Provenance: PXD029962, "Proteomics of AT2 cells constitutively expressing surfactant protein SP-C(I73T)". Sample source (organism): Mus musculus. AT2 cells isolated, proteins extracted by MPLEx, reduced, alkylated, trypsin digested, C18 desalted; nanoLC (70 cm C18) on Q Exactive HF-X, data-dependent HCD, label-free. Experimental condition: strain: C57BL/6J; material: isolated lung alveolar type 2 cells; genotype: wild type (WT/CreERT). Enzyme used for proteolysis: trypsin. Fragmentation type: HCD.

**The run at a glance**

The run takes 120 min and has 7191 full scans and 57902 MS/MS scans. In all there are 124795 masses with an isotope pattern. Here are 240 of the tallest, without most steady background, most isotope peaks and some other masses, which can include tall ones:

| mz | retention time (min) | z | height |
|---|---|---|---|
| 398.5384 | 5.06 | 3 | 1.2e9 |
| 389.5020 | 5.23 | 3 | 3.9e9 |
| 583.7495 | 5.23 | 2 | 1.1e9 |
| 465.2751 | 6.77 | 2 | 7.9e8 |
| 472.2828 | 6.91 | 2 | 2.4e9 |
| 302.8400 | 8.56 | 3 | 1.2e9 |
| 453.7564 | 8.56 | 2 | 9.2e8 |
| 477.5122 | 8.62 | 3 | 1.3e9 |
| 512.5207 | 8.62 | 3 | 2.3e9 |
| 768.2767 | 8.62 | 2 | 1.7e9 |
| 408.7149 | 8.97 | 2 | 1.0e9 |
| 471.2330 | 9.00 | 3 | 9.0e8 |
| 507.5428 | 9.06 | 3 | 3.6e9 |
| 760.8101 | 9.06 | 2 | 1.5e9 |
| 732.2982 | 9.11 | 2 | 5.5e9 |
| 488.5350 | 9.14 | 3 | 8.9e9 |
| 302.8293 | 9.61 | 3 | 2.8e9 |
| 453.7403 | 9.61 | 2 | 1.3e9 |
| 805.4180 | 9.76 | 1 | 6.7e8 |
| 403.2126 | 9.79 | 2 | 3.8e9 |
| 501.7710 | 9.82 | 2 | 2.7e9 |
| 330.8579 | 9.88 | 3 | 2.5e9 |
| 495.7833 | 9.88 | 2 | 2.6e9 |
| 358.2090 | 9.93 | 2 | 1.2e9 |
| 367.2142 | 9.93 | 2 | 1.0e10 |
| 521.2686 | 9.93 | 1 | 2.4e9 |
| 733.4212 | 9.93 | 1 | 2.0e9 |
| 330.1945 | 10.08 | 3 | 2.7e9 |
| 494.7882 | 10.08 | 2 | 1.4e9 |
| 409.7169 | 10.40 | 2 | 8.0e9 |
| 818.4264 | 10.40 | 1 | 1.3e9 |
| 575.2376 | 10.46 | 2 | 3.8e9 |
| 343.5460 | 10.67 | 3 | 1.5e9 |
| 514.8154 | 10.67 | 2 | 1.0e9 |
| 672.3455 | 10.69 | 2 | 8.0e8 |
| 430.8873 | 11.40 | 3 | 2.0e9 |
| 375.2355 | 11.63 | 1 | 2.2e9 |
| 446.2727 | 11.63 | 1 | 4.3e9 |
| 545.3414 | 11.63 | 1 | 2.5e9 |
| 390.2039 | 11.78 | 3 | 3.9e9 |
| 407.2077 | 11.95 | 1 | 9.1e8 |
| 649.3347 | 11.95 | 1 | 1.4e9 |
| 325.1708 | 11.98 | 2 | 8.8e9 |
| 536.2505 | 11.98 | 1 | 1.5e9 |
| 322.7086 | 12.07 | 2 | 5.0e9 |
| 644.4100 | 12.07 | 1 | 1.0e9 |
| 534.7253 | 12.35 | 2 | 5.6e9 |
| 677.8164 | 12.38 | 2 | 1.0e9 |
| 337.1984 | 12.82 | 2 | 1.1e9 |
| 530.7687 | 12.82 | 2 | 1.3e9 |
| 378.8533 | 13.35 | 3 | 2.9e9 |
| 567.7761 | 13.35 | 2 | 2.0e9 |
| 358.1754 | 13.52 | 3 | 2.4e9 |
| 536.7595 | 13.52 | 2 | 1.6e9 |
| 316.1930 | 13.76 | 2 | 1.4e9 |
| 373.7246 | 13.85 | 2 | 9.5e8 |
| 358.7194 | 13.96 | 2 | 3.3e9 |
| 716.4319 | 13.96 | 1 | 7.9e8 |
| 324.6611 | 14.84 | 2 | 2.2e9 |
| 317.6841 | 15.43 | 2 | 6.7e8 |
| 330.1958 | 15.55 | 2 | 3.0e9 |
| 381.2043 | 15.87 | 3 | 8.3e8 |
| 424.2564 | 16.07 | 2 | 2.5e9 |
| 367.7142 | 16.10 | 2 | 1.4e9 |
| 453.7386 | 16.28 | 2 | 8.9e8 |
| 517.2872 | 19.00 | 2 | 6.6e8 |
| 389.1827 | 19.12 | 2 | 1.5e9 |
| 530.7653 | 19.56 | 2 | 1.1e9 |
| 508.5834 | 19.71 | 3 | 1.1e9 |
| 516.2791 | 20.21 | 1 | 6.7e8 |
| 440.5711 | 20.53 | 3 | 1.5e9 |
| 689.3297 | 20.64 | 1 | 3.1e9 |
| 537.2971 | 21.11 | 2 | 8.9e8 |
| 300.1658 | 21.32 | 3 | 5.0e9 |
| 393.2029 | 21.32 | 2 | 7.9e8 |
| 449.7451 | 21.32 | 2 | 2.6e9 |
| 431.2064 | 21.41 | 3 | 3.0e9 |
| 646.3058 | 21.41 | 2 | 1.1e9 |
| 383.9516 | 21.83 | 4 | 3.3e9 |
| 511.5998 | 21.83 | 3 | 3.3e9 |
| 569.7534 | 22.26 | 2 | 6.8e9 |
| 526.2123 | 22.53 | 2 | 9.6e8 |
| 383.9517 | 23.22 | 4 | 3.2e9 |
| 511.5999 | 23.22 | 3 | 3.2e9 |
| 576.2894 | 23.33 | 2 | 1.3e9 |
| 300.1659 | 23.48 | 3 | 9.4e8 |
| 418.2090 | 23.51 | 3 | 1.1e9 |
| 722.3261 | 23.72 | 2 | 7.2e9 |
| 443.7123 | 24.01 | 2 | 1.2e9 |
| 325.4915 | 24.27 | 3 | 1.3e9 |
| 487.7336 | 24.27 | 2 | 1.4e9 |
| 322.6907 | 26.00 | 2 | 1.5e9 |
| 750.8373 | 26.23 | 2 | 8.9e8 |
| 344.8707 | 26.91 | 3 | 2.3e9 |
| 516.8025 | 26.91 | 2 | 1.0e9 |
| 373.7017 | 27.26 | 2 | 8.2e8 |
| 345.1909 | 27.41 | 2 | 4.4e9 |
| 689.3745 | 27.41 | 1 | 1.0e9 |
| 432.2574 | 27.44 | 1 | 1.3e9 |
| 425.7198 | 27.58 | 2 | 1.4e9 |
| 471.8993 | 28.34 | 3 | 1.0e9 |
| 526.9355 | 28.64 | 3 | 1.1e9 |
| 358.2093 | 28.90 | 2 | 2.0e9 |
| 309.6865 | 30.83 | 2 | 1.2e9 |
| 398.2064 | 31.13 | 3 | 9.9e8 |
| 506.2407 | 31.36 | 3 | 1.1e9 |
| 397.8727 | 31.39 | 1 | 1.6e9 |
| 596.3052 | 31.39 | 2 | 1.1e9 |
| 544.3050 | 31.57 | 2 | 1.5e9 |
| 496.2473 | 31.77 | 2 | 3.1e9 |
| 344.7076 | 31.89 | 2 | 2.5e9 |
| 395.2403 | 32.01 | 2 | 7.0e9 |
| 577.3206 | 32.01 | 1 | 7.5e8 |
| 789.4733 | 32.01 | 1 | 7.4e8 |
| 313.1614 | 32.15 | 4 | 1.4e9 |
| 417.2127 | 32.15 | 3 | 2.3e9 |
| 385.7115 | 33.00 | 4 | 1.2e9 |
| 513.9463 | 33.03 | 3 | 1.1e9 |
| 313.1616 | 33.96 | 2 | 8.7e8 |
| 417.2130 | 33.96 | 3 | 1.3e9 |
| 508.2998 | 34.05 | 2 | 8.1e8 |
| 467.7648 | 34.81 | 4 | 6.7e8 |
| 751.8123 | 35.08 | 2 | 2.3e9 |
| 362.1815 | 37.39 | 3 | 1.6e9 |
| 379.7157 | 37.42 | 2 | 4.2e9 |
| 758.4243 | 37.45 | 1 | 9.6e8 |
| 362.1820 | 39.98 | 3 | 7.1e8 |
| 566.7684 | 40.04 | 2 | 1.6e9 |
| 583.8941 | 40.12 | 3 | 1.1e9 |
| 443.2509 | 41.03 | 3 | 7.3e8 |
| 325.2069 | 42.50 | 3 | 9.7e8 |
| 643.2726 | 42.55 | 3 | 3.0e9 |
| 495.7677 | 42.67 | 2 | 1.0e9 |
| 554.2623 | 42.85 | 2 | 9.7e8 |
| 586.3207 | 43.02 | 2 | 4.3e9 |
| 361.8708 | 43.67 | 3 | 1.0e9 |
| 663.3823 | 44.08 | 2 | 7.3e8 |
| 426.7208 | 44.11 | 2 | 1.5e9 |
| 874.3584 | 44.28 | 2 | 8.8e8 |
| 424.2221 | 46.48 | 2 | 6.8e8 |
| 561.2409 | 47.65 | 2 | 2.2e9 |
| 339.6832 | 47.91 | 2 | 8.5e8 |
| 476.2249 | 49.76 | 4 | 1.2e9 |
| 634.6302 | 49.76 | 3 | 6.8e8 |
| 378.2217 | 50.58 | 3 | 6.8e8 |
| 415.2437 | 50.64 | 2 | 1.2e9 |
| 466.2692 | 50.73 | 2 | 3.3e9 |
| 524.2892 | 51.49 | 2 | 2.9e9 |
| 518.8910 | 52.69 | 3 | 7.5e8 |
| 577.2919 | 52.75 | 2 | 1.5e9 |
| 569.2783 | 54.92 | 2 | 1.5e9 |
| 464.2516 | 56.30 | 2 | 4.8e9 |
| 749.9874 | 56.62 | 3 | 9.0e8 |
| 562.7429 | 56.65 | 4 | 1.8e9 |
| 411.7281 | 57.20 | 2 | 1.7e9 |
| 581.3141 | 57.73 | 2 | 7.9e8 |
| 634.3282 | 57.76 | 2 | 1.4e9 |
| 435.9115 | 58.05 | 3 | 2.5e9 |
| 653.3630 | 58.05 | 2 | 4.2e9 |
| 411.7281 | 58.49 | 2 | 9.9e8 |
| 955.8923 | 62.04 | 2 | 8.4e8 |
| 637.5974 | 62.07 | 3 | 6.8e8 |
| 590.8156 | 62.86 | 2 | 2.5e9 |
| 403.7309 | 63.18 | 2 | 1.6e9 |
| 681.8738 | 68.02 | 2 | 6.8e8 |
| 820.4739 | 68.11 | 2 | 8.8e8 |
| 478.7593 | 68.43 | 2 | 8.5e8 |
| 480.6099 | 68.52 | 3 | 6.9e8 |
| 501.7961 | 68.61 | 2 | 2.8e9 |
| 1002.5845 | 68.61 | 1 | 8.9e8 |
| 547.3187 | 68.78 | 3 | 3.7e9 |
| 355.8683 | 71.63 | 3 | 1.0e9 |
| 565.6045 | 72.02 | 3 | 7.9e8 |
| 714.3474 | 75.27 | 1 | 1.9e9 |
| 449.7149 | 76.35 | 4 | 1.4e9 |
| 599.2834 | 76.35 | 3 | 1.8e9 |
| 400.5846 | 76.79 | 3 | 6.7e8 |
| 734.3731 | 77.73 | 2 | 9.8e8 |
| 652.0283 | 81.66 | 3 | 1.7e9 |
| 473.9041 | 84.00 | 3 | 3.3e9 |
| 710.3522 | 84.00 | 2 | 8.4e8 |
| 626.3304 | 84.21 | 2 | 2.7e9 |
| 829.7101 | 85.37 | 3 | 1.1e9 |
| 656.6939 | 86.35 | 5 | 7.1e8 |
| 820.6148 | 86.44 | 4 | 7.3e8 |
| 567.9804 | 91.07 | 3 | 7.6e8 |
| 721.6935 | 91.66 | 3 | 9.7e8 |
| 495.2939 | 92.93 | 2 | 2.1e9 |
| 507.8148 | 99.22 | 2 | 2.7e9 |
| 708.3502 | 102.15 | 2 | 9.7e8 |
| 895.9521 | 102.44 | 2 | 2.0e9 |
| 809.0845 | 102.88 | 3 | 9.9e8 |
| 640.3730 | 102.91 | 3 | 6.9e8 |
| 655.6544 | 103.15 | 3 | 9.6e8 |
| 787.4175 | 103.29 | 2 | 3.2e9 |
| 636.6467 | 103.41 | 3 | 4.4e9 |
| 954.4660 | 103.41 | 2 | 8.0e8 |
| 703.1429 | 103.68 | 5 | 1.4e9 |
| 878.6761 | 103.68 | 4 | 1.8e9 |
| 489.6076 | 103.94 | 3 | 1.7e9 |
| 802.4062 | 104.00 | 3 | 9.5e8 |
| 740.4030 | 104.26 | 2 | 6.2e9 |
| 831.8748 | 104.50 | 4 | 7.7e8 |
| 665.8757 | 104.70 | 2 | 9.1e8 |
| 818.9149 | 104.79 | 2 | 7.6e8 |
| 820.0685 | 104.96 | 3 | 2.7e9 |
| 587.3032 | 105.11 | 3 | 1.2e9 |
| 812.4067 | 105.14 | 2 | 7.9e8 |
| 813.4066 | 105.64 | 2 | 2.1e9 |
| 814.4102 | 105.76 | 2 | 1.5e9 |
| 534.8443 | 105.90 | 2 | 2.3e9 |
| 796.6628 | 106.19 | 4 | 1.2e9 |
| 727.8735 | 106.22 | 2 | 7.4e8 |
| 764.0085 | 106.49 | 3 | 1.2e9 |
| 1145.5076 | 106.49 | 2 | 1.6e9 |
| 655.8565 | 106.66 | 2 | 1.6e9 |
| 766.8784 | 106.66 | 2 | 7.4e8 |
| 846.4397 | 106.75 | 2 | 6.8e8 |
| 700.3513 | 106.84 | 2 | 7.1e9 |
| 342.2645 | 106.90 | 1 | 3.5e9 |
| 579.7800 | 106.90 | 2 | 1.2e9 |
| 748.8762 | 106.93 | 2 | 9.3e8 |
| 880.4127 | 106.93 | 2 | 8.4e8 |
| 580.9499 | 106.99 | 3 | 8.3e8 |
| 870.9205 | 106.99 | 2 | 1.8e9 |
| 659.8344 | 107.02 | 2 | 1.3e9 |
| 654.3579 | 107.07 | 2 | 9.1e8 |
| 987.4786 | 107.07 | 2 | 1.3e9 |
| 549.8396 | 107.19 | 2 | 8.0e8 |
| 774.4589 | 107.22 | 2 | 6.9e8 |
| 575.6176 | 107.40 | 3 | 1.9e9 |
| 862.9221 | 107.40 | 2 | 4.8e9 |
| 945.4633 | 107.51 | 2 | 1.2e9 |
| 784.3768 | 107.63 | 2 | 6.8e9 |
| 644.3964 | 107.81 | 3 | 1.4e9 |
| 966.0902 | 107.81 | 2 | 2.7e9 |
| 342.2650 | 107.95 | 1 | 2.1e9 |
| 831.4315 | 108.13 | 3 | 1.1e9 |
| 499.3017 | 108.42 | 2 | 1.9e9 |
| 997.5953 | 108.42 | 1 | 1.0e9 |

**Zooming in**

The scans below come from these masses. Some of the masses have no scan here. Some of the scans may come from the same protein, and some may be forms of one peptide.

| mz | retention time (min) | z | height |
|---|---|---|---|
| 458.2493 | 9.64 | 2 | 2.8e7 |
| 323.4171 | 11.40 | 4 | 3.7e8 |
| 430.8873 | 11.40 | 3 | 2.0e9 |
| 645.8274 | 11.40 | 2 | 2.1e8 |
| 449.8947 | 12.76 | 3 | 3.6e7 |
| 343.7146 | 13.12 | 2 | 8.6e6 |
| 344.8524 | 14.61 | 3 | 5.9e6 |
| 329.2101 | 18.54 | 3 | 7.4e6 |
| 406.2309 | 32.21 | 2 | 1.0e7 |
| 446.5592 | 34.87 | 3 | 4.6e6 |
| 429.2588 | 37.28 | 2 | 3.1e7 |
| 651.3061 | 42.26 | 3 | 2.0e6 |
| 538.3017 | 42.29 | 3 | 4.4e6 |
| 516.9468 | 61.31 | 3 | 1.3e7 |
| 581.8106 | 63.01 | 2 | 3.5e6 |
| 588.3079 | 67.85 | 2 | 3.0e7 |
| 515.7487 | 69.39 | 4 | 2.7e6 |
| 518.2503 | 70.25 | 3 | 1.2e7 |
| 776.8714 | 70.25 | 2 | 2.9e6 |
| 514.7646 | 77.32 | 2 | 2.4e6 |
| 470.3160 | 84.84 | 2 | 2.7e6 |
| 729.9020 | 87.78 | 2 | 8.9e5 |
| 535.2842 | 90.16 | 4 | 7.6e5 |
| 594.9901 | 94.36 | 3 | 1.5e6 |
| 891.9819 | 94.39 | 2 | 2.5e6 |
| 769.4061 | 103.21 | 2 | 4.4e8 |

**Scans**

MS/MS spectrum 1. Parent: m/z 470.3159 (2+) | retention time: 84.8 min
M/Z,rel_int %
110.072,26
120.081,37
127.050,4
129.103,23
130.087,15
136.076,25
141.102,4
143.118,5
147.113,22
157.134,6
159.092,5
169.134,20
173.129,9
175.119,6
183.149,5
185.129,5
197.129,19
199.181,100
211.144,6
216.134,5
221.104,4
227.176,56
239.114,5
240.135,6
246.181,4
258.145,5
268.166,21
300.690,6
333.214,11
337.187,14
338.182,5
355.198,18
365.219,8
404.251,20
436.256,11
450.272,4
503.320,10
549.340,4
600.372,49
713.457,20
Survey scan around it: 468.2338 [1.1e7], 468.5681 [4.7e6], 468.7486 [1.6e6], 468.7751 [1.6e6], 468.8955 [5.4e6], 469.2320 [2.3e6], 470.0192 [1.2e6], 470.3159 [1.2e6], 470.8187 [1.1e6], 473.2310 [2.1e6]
Fragment assignments:
ion	m/z
y1	147.11
y2	246.18
y3	333.21
y4	404.25
y5	503.32
y6	600.37
y6(2+)	300.69
y7	713.46
b2	227.18
y1-18	129.10
y1-17	130.09
a2	199.18
int(PV-28)	169.13
int(LP-28)	183.15
int(PV)	197.13
int(LP)	211.14
int(VAS-18)	240.14
int(VAS)	258.15
int(PVA)	268.17
int(PVAS)	355.20
Candidate: ILLPVASVK
Assignment confidence: firm

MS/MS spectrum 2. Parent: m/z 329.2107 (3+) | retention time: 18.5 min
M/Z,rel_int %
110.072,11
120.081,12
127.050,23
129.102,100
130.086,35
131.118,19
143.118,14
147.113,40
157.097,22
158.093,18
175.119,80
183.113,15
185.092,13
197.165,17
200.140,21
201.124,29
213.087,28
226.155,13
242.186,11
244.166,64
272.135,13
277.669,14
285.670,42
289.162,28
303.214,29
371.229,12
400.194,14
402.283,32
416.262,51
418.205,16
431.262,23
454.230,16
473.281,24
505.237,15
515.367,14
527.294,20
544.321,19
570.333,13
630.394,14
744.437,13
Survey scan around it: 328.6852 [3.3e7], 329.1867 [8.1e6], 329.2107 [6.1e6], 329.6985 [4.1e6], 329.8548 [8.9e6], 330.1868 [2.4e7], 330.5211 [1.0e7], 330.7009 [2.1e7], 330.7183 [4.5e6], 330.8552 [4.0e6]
Fragment assignments:
ion	m/z
y1	175.12
y2	303.21
y3	402.28
y4	515.37
y5	630.39
y6	744.44
b2	242.19
y1-17	158.09
b4-17	454.23
Candidate: KLNDLVKR
Assignment confidence: firm

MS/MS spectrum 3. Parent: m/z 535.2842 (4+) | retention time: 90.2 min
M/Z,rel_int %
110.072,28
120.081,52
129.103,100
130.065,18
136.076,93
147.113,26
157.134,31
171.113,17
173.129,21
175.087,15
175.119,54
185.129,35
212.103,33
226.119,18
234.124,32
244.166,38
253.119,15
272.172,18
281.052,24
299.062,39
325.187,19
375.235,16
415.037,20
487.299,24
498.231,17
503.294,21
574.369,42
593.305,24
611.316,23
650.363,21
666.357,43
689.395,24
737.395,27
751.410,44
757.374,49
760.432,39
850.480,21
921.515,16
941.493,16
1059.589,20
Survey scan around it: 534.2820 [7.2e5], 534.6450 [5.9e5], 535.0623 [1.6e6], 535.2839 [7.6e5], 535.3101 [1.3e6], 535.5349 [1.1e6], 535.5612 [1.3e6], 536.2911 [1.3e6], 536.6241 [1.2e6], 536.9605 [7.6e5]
Fragment assignments:
ion	m/z
y1	175.12
y2	272.17
y4	487.30
y5	650.36
y6	751.41
y7	850.48
y8	921.52
a2	234.12
immonium F	120.08
immonium Y	136.08
Candidate: NFAEKAPSMVAAAVTYSKPR
Assignment confidence: good

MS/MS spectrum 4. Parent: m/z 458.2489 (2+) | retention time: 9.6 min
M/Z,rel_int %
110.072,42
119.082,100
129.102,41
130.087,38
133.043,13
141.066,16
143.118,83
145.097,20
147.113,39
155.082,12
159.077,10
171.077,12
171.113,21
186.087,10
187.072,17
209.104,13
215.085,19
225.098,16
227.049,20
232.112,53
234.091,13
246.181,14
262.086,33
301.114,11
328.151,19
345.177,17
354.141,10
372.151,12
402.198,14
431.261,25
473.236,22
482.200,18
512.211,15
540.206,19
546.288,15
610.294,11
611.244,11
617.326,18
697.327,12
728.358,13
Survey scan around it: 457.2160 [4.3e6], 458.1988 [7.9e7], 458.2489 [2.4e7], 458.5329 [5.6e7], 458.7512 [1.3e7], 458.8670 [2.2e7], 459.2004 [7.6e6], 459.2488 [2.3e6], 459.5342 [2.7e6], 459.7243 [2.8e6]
Fragment assignments:
ion	m/z
y1	147.11
y2	246.18
y4	431.26
y5	546.29
y6	617.33
b2	171.11
y1-18	129.10
y1-17	130.09
y7-17	728.36
a2	143.12
int(DGQ)	301.11
int(QADG)	372.15
Candidate: AVQADGQVK
Assignment confidence: firm

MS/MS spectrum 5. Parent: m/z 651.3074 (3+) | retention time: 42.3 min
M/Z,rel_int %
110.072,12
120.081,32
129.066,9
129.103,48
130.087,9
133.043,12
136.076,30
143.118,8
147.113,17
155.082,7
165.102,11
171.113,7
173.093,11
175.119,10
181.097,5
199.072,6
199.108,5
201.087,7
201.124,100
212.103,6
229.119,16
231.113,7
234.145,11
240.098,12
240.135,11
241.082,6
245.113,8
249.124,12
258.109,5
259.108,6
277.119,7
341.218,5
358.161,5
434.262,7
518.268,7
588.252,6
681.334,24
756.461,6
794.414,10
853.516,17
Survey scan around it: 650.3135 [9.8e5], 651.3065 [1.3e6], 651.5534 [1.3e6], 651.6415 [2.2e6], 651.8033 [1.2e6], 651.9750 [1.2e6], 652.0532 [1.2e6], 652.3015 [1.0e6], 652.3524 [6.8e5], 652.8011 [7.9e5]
Fragment assignments:
ion	m/z
y1	175.12
y4	518.27
y5	681.33
y6	794.41
b2	201.09
a2	173.09
immonium Y	136.08
Candidate: AEDSEIQQEQIYQQSR
Assignment confidence: good

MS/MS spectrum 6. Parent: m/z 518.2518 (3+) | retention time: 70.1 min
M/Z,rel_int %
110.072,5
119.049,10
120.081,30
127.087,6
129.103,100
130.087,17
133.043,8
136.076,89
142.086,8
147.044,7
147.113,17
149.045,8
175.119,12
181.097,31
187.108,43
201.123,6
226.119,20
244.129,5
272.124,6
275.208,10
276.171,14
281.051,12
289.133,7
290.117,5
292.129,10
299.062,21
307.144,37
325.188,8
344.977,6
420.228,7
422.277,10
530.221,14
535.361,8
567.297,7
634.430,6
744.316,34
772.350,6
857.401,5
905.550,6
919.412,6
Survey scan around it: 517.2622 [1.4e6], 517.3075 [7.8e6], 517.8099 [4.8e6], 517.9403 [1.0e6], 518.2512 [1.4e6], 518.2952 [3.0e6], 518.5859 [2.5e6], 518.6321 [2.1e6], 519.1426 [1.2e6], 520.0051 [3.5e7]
Fragment assignments:
ion	m/z
y1	147.11
y2	307.14
y3	420.23
y4	567.30
b6	744.32
b7	857.40
y1-18	129.10
y1-17	130.09
y2-18	289.13
y2-17	290.12
a2	187.11
int(ERED)	530.22
immonium F	120.08
immonium C(cam)	133.04
Candidate: DVEREDIEFIC(+57.02)K
Assignment confidence: firm

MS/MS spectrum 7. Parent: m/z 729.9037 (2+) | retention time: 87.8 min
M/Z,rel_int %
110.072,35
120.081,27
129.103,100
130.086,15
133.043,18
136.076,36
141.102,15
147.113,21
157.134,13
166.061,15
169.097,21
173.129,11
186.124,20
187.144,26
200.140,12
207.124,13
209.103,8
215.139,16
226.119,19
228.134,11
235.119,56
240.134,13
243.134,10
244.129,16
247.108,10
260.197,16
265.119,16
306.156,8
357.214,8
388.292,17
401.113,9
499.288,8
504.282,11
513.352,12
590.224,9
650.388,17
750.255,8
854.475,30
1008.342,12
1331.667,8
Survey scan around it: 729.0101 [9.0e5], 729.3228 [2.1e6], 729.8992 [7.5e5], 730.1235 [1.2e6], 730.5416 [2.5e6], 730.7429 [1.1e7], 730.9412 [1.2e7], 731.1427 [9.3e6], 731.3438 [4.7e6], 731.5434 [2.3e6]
Fragment assignments:
ion	m/z
y4	513.35
y7	854.48
b2	265.12
b2-18	247.11
immonium Y	136.08
Candidate: YTINIPEDLKPR
Assignment confidence: good

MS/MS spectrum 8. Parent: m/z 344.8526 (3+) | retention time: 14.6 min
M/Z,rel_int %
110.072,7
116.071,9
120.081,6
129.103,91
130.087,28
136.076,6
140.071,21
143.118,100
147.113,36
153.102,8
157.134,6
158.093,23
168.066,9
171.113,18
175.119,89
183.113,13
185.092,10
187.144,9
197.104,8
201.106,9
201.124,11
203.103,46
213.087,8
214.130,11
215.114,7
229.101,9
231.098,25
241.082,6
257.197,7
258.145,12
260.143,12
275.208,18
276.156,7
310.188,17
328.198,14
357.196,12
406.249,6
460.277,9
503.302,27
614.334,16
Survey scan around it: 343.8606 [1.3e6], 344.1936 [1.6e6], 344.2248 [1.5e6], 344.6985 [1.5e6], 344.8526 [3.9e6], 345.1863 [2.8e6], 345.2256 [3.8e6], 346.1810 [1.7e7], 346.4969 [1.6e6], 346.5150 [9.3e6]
Fragment assignments:
ion	m/z
y1	147.11
y2	275.21
y3	406.25
y4	503.30
b2	171.11
y1-18	129.10
y1-17	130.09
y2-18	257.20
y5-18	614.33
b2-18	153.10
a2	143.12
int(PMK)	357.20
Candidate: GITEEPMKK
Assignment confidence: firm

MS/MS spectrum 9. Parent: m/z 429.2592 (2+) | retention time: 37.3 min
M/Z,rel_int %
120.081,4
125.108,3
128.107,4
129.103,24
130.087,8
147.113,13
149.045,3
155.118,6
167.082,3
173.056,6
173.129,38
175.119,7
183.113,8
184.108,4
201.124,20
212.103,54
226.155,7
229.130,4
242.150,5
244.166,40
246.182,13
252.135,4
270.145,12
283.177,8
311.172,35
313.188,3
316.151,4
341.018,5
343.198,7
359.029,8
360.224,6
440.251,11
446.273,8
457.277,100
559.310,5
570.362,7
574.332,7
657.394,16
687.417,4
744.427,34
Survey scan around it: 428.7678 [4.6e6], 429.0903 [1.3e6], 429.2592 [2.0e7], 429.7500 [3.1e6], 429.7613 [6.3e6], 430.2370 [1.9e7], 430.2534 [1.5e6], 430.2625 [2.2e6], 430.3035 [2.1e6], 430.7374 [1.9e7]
Fragment assignments:
ion	m/z
y1	147.11
y2	246.18
y3	360.22
y4	457.28
y5	570.36
y6	657.39
y7	744.43
b2	201.12
y1-18	129.10
y1-17	130.09
y3-17	343.20
y4-17	440.25
b2-18	183.11
b3-18	270.15
a2	173.13
int(PN-28)	184.11
int(PN)	212.10
int(PNV)	311.17
Candidate: ISSLPNVK
Assignment confidence: firm

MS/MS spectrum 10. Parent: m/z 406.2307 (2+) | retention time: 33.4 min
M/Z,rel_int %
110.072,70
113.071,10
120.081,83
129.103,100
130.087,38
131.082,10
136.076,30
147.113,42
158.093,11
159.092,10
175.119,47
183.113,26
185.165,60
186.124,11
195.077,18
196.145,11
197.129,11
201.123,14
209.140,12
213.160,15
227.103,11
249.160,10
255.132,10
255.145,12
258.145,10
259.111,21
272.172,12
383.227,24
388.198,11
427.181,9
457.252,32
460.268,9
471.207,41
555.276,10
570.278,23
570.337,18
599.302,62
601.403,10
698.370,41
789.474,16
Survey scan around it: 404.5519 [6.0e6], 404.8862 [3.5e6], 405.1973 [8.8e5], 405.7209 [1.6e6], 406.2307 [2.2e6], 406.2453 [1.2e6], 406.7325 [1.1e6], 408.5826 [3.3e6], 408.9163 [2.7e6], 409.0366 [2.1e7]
Fragment assignments: no assignments
Candidate: unassigned

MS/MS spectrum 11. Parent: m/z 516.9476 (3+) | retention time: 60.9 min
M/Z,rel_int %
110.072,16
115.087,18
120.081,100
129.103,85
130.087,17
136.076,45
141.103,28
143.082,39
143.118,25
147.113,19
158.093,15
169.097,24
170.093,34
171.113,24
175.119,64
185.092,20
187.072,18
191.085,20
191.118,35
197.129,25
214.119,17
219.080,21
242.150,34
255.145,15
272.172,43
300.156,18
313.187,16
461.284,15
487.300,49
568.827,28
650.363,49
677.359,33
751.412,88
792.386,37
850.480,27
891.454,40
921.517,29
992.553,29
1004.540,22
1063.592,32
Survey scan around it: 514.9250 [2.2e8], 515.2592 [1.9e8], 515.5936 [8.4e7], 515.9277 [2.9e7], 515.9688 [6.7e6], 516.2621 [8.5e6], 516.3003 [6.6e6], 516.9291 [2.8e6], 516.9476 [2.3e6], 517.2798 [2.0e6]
Against scan 3, this peptide measures about 589.29 Da lighter. The peaks in common include scan 3's y1, y2, y4, y5, y6, y7 and y8.
Fragment assignments:
ion	m/z
y1	175.12
y2	272.17
y4	487.30
y5	650.36
y6	751.41
y7	850.48
y8	921.52
y9	992.55
y10	1063.59
b2	169.10
y1-17	158.09
y2-17	255.15
a2	141.10
int(AA-28)	115.09
int(AA)	143.08
int(VA-28)	143.12
int(VA)	171.11
int(PS)	185.09
int(SM-28)	191.09
int(AAA)	214.12
int(SM)	219.08
int(VAA)	242.15
int(SKP)	313.19
immonium Y	136.08
Candidate: APSMVAAAVTYSKPR
Assignment confidence: firm
Likely co-fragmented peptide: NMDAIIVDSEKTGR, 3+, precursor 516.93. Ions: y4 461.28, y6 677.36, y7 792.39, y8 891.45, y9 1004.54

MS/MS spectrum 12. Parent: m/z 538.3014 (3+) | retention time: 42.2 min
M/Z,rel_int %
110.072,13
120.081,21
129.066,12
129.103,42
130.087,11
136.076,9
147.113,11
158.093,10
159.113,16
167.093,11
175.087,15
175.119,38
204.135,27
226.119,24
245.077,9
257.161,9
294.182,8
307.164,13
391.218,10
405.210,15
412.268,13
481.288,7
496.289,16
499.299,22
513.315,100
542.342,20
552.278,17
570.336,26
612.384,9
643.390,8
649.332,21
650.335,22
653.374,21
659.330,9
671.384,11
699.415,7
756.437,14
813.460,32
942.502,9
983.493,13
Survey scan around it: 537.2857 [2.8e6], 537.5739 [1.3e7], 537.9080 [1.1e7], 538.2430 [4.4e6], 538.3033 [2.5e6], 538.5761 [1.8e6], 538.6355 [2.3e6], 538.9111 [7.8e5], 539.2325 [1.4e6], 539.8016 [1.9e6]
Fragment assignments:
ion	m/z
y1	175.12
y4	513.32
y4(2+)	257.16
y5	612.38
y6	699.42
y7	756.44
y8	813.46
y9	942.50
b4	412.27
b5	499.30
b6	570.34
b7	671.38
y1-17	158.09
y4-17	496.29
b5-18	481.29
b7-18	653.37
b11-18	983.49
a6	542.34
a7	643.39
int(PQ)	226.12
Candidate: RAIASATEGGSVPQIR
Assignment confidence: firm

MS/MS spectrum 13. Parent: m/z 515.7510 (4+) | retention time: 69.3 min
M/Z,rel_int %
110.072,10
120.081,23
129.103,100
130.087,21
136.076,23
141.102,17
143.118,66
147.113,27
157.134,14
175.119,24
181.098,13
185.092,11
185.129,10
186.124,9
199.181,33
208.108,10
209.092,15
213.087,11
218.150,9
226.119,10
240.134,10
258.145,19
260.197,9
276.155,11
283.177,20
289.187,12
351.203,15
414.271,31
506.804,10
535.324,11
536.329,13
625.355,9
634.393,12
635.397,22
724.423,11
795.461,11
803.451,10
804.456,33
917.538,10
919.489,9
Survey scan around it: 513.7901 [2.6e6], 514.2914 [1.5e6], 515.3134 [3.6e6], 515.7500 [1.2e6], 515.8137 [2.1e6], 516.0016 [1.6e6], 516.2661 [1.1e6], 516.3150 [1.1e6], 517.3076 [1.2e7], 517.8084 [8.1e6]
Fragment assignments: no assignments
Candidate: no reliable match

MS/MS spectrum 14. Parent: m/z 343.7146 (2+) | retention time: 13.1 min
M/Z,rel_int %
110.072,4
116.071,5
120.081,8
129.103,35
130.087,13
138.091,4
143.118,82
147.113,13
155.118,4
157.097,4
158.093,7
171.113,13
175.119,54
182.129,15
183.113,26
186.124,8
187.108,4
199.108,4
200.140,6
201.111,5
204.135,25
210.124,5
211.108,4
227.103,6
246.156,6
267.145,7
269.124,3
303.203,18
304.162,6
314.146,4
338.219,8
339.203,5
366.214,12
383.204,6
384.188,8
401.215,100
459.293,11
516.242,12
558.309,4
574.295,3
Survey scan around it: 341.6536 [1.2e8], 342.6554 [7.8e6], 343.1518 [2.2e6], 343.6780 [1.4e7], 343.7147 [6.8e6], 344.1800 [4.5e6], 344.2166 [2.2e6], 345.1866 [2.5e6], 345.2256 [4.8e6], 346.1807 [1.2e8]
Fragment assignments:
ion	m/z
y1	147.11
y2	204.14
y3	303.20
y5	459.29
y1-18	129.10
y1-17	130.09
y2-18	186.12
y2-17	187.11
b2-18	210.12
b2-17	211.11
b3-18	267.15
b4-18	366.21
a2	200.14
Candidate: QVGVVGK
Assignment confidence: firm

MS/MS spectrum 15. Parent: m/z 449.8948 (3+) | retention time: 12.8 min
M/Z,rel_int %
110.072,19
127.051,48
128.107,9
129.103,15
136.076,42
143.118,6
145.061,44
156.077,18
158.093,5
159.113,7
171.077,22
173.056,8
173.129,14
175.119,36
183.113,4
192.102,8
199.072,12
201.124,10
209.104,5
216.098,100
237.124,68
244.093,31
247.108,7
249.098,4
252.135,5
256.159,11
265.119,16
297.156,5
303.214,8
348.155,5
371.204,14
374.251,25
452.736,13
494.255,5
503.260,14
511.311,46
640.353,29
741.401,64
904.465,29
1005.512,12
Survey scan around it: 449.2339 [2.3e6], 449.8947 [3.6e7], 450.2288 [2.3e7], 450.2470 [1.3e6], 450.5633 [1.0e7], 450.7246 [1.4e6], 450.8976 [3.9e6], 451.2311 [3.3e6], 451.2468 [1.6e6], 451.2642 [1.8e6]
Fragment assignments:
ion	m/z
y1	175.12
y2	303.21
y3	374.25
y4	511.31
y4(2+)	256.16
y5	640.35
y6	741.40
y6(2+)	371.20
y7	904.47
y7(2+)	452.74
y8	1005.51
y8(2+)	503.26
b1	173.06
b2	244.09
y1-17	158.09
y8-18(2+)	494.26
a1	145.06
a2	216.10
int(VT-28)	173.13
int(VT-18)	183.11
int(VT)	201.12
int(HA)	209.10
int(TY-28)	237.12
int(TY-18)	247.11
int(TY)	265.12
immonium H	110.07
immonium Y	136.08
Candidate: (+57.02)-DAVTYTEHAKR
Assignment confidence: good

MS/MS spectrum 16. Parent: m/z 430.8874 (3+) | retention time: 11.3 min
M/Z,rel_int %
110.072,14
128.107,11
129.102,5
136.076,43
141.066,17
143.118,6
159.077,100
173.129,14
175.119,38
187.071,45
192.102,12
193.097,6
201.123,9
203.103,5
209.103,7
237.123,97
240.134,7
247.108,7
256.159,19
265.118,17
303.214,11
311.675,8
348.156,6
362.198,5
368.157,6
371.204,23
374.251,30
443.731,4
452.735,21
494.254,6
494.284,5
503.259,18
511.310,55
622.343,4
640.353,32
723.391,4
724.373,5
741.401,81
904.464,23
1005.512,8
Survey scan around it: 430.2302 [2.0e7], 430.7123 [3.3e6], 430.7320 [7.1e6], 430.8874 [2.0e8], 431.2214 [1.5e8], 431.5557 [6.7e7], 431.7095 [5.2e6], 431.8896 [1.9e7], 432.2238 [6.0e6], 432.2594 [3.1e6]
Relative to scan 15, this peptide measures about 57.02 Da lighter. The peaks in common include scan 15's y4(2+), y5, y6, y6(2+), y7, y7(2+), y8 and y8(2+). Shifted by that mass: that scan's b2 to 187.07.
Fragment assignments:
ion	m/z
y1	175.12
y2	303.21
y3	374.25
y4	511.31
y4(2+)	256.16
y5	640.35
y6	741.40
y6(2+)	371.20
y7	904.46
y7(2+)	452.74
y8	1005.51
y8(2+)	503.26
b2	187.07
y4-17	494.28
y5-18	622.34
y5-18(2+)	311.68
y6-18	723.39
y6-17	724.37
y6-18(2+)	362.20
y7-18(2+)	443.73
y8-18(2+)	494.25
a2	159.08
int(VT-28)	173.13
int(VT)	201.12
int(HA)	209.10
int(TY-28)	237.12
int(TY-18)	247.11
int(TY)	265.12
int(TEH)	368.16
immonium H	110.07
immonium Y	136.08
Candidate: DAVTYTEHAKR
Assignment confidence: firm

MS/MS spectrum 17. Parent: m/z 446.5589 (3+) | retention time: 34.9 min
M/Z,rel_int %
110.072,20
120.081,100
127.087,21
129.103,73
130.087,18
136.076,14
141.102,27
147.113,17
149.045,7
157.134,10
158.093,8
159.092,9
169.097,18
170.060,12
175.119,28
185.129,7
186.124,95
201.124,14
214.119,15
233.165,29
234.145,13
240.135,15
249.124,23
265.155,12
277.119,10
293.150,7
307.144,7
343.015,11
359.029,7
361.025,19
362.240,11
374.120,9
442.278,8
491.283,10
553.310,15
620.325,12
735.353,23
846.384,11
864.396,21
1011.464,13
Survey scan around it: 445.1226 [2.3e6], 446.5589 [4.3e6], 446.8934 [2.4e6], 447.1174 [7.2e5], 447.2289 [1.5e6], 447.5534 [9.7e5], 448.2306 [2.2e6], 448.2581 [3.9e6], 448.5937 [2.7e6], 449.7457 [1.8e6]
Fragment assignments:
ion	m/z
y1	147.11
y2	234.15
y3	362.24
y4	491.28
y5	620.33
y6	735.35
y7	864.40
y8	1011.46
b2	214.12
y1-18	129.10
y1-17	130.09
y7-18	846.38
a2	186.12
int(FE-28)	249.12
int(FE)	277.12
int(EDE)	374.12
immonium F	120.08
Candidate: NVIFEDEEKSK
Assignment confidence: firm

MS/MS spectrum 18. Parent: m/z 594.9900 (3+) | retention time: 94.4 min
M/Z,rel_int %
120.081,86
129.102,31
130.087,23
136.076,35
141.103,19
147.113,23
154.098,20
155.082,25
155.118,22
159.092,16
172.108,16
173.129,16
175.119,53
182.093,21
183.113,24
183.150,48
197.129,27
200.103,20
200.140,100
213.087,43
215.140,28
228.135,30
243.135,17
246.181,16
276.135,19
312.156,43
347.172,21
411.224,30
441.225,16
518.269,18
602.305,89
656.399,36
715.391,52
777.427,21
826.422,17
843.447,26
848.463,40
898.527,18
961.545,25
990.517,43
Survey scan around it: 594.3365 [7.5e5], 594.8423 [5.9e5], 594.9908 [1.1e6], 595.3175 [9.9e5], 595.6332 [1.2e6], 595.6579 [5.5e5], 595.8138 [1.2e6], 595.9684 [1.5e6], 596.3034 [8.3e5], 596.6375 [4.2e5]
Fragment assignments:
ion	m/z
y1	147.11
y2	246.18
y3(2+)	173.13
y6	656.40
y8	898.53
y1-18	129.10
y1-17	130.09
Candidate: QLDQAETVLEPDVVVK
Assignment confidence: good
Likely co-fragmented peptide: QAFQIGSPWR, 2+, precursor 595.31. Ions: y1 175.12, b2 200.10, b3 347.17, y5 602.31, y6 715.39, y7 843.45, y8 990.52

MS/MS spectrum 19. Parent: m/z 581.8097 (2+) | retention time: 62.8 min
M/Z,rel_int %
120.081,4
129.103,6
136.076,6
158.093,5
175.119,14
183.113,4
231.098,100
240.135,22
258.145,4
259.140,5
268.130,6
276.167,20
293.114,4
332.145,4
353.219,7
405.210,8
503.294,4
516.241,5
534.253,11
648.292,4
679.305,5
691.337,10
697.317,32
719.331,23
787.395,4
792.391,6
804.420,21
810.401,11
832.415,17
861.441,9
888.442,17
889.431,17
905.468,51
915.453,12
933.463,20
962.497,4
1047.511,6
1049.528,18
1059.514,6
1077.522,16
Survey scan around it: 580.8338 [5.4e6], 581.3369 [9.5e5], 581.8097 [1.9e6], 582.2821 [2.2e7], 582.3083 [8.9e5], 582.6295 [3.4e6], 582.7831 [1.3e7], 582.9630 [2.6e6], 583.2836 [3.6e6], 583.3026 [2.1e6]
Fragment assignments:
ion	m/z
y1	175.12
y2	276.17
y3	405.21
y4	534.25
y5	697.32
y6	810.40
y9	1049.53
b2	183.11
b3	240.14
b4	353.22
y1-17	158.09
y2-17	259.14
y4-18	516.24
y5-18	679.31
y6-18	792.39
y7-18	905.47
y8-18	962.50
int(ET)	231.10
int(YE)	293.11
immonium Y	136.08
Candidate: IS(-18.01)GLIYEETR
Assignment confidence: tentative

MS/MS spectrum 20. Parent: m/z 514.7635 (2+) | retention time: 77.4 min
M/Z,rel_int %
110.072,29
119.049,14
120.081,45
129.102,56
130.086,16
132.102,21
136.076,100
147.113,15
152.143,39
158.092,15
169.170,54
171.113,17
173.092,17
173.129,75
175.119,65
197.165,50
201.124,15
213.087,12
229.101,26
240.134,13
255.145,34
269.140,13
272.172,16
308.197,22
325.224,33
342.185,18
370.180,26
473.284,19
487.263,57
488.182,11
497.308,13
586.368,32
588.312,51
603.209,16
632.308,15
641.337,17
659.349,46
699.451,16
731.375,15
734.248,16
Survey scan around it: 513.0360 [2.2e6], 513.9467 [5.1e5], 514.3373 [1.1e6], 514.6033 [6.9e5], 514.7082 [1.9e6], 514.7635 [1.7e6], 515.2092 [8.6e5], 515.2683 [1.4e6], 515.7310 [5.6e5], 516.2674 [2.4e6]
Fragment assignments:
ion	m/z
y1	175.12
y2	272.17
y5	487.26
y6	588.31
y7	659.35
b3	370.18
y1-17	158.09
y2-17	255.15
y7-18	641.34
a2	229.10
a3	342.19
Candidate: C(+39.99)LIATGGTPR
Assignment confidence: fair

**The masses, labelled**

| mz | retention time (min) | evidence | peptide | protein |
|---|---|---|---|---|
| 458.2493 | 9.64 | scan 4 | AVQADGQVK | Pdcd6ip |
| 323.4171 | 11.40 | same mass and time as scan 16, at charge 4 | DAVTYTEHAKR | H4c1 |
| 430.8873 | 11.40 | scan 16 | DAVTYTEHAKR | H4c1 |
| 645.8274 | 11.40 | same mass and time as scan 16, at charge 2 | DAVTYTEHAKR | H4c1 |
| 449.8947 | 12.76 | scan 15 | (+57.02)-DAVTYTEHAKR | H4c1 |
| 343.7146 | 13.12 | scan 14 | QVGVVGK | Aco1 |
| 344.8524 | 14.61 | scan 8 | GITEEPMKK | Acin1 |
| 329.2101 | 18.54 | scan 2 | KLNDLVKR | Ehd2 |
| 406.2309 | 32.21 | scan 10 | no label | - |
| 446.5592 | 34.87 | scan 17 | NVIFEDEEKSK | Gga1 |
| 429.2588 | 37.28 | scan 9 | ISSLPNVK | Gsta1 (or a close relative) |
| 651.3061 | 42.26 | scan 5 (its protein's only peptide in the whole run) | AEDSEIQQEQIYQQSR | UPF0449 protein C19orf25 homolog (Q9D7E4) (rests on one peptide) |
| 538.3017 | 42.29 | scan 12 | RAIASATEGGSVPQIR | Aifm1 |
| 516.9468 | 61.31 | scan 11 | APSMVAAAVTYSKPR | Atp5mg |
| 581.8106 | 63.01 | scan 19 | IS(-18.01)GLIYEETR (only a guess) | H4c1, if the peptide is right |
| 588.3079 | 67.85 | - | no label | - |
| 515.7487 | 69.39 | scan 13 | no label | - |
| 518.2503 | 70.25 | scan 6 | DVEREDIEFIC(+57.02)K | Cct4 |
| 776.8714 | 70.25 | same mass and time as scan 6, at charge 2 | DVEREDIEFIC(+57.02)K | Cct4 |
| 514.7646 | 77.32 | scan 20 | C(+39.99)LIATGGTPR (uncertain) | Aifm1, if the peptide is right |
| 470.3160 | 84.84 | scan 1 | ILLPVASVK | ODAD3 |
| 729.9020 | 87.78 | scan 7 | YTINIPEDLKPR | Aco1 |
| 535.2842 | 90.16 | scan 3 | NFAEKAPSMVAAAVTYSKPR | Atp5mg |
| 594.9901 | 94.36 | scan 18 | QLDQAETVLEPDVVVK | Selenos |
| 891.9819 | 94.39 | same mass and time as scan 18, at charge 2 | QLDQAETVLEPDVVVK | Selenos |
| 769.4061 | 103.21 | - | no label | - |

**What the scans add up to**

- Scans 3 and 11: 2 peptides of ATP synthase F(0) complex subunit g, mitochondrial (Atp5mg, Q9CPQ8). These scans cover residues 7-26 of its 103 residues.
- Scans 7 and 14: 2 peptides of Cytoplasmic aconitate hydratase (Aco1, P28271). These scans cover residues 270-276 and 835-846 of its 889 residues.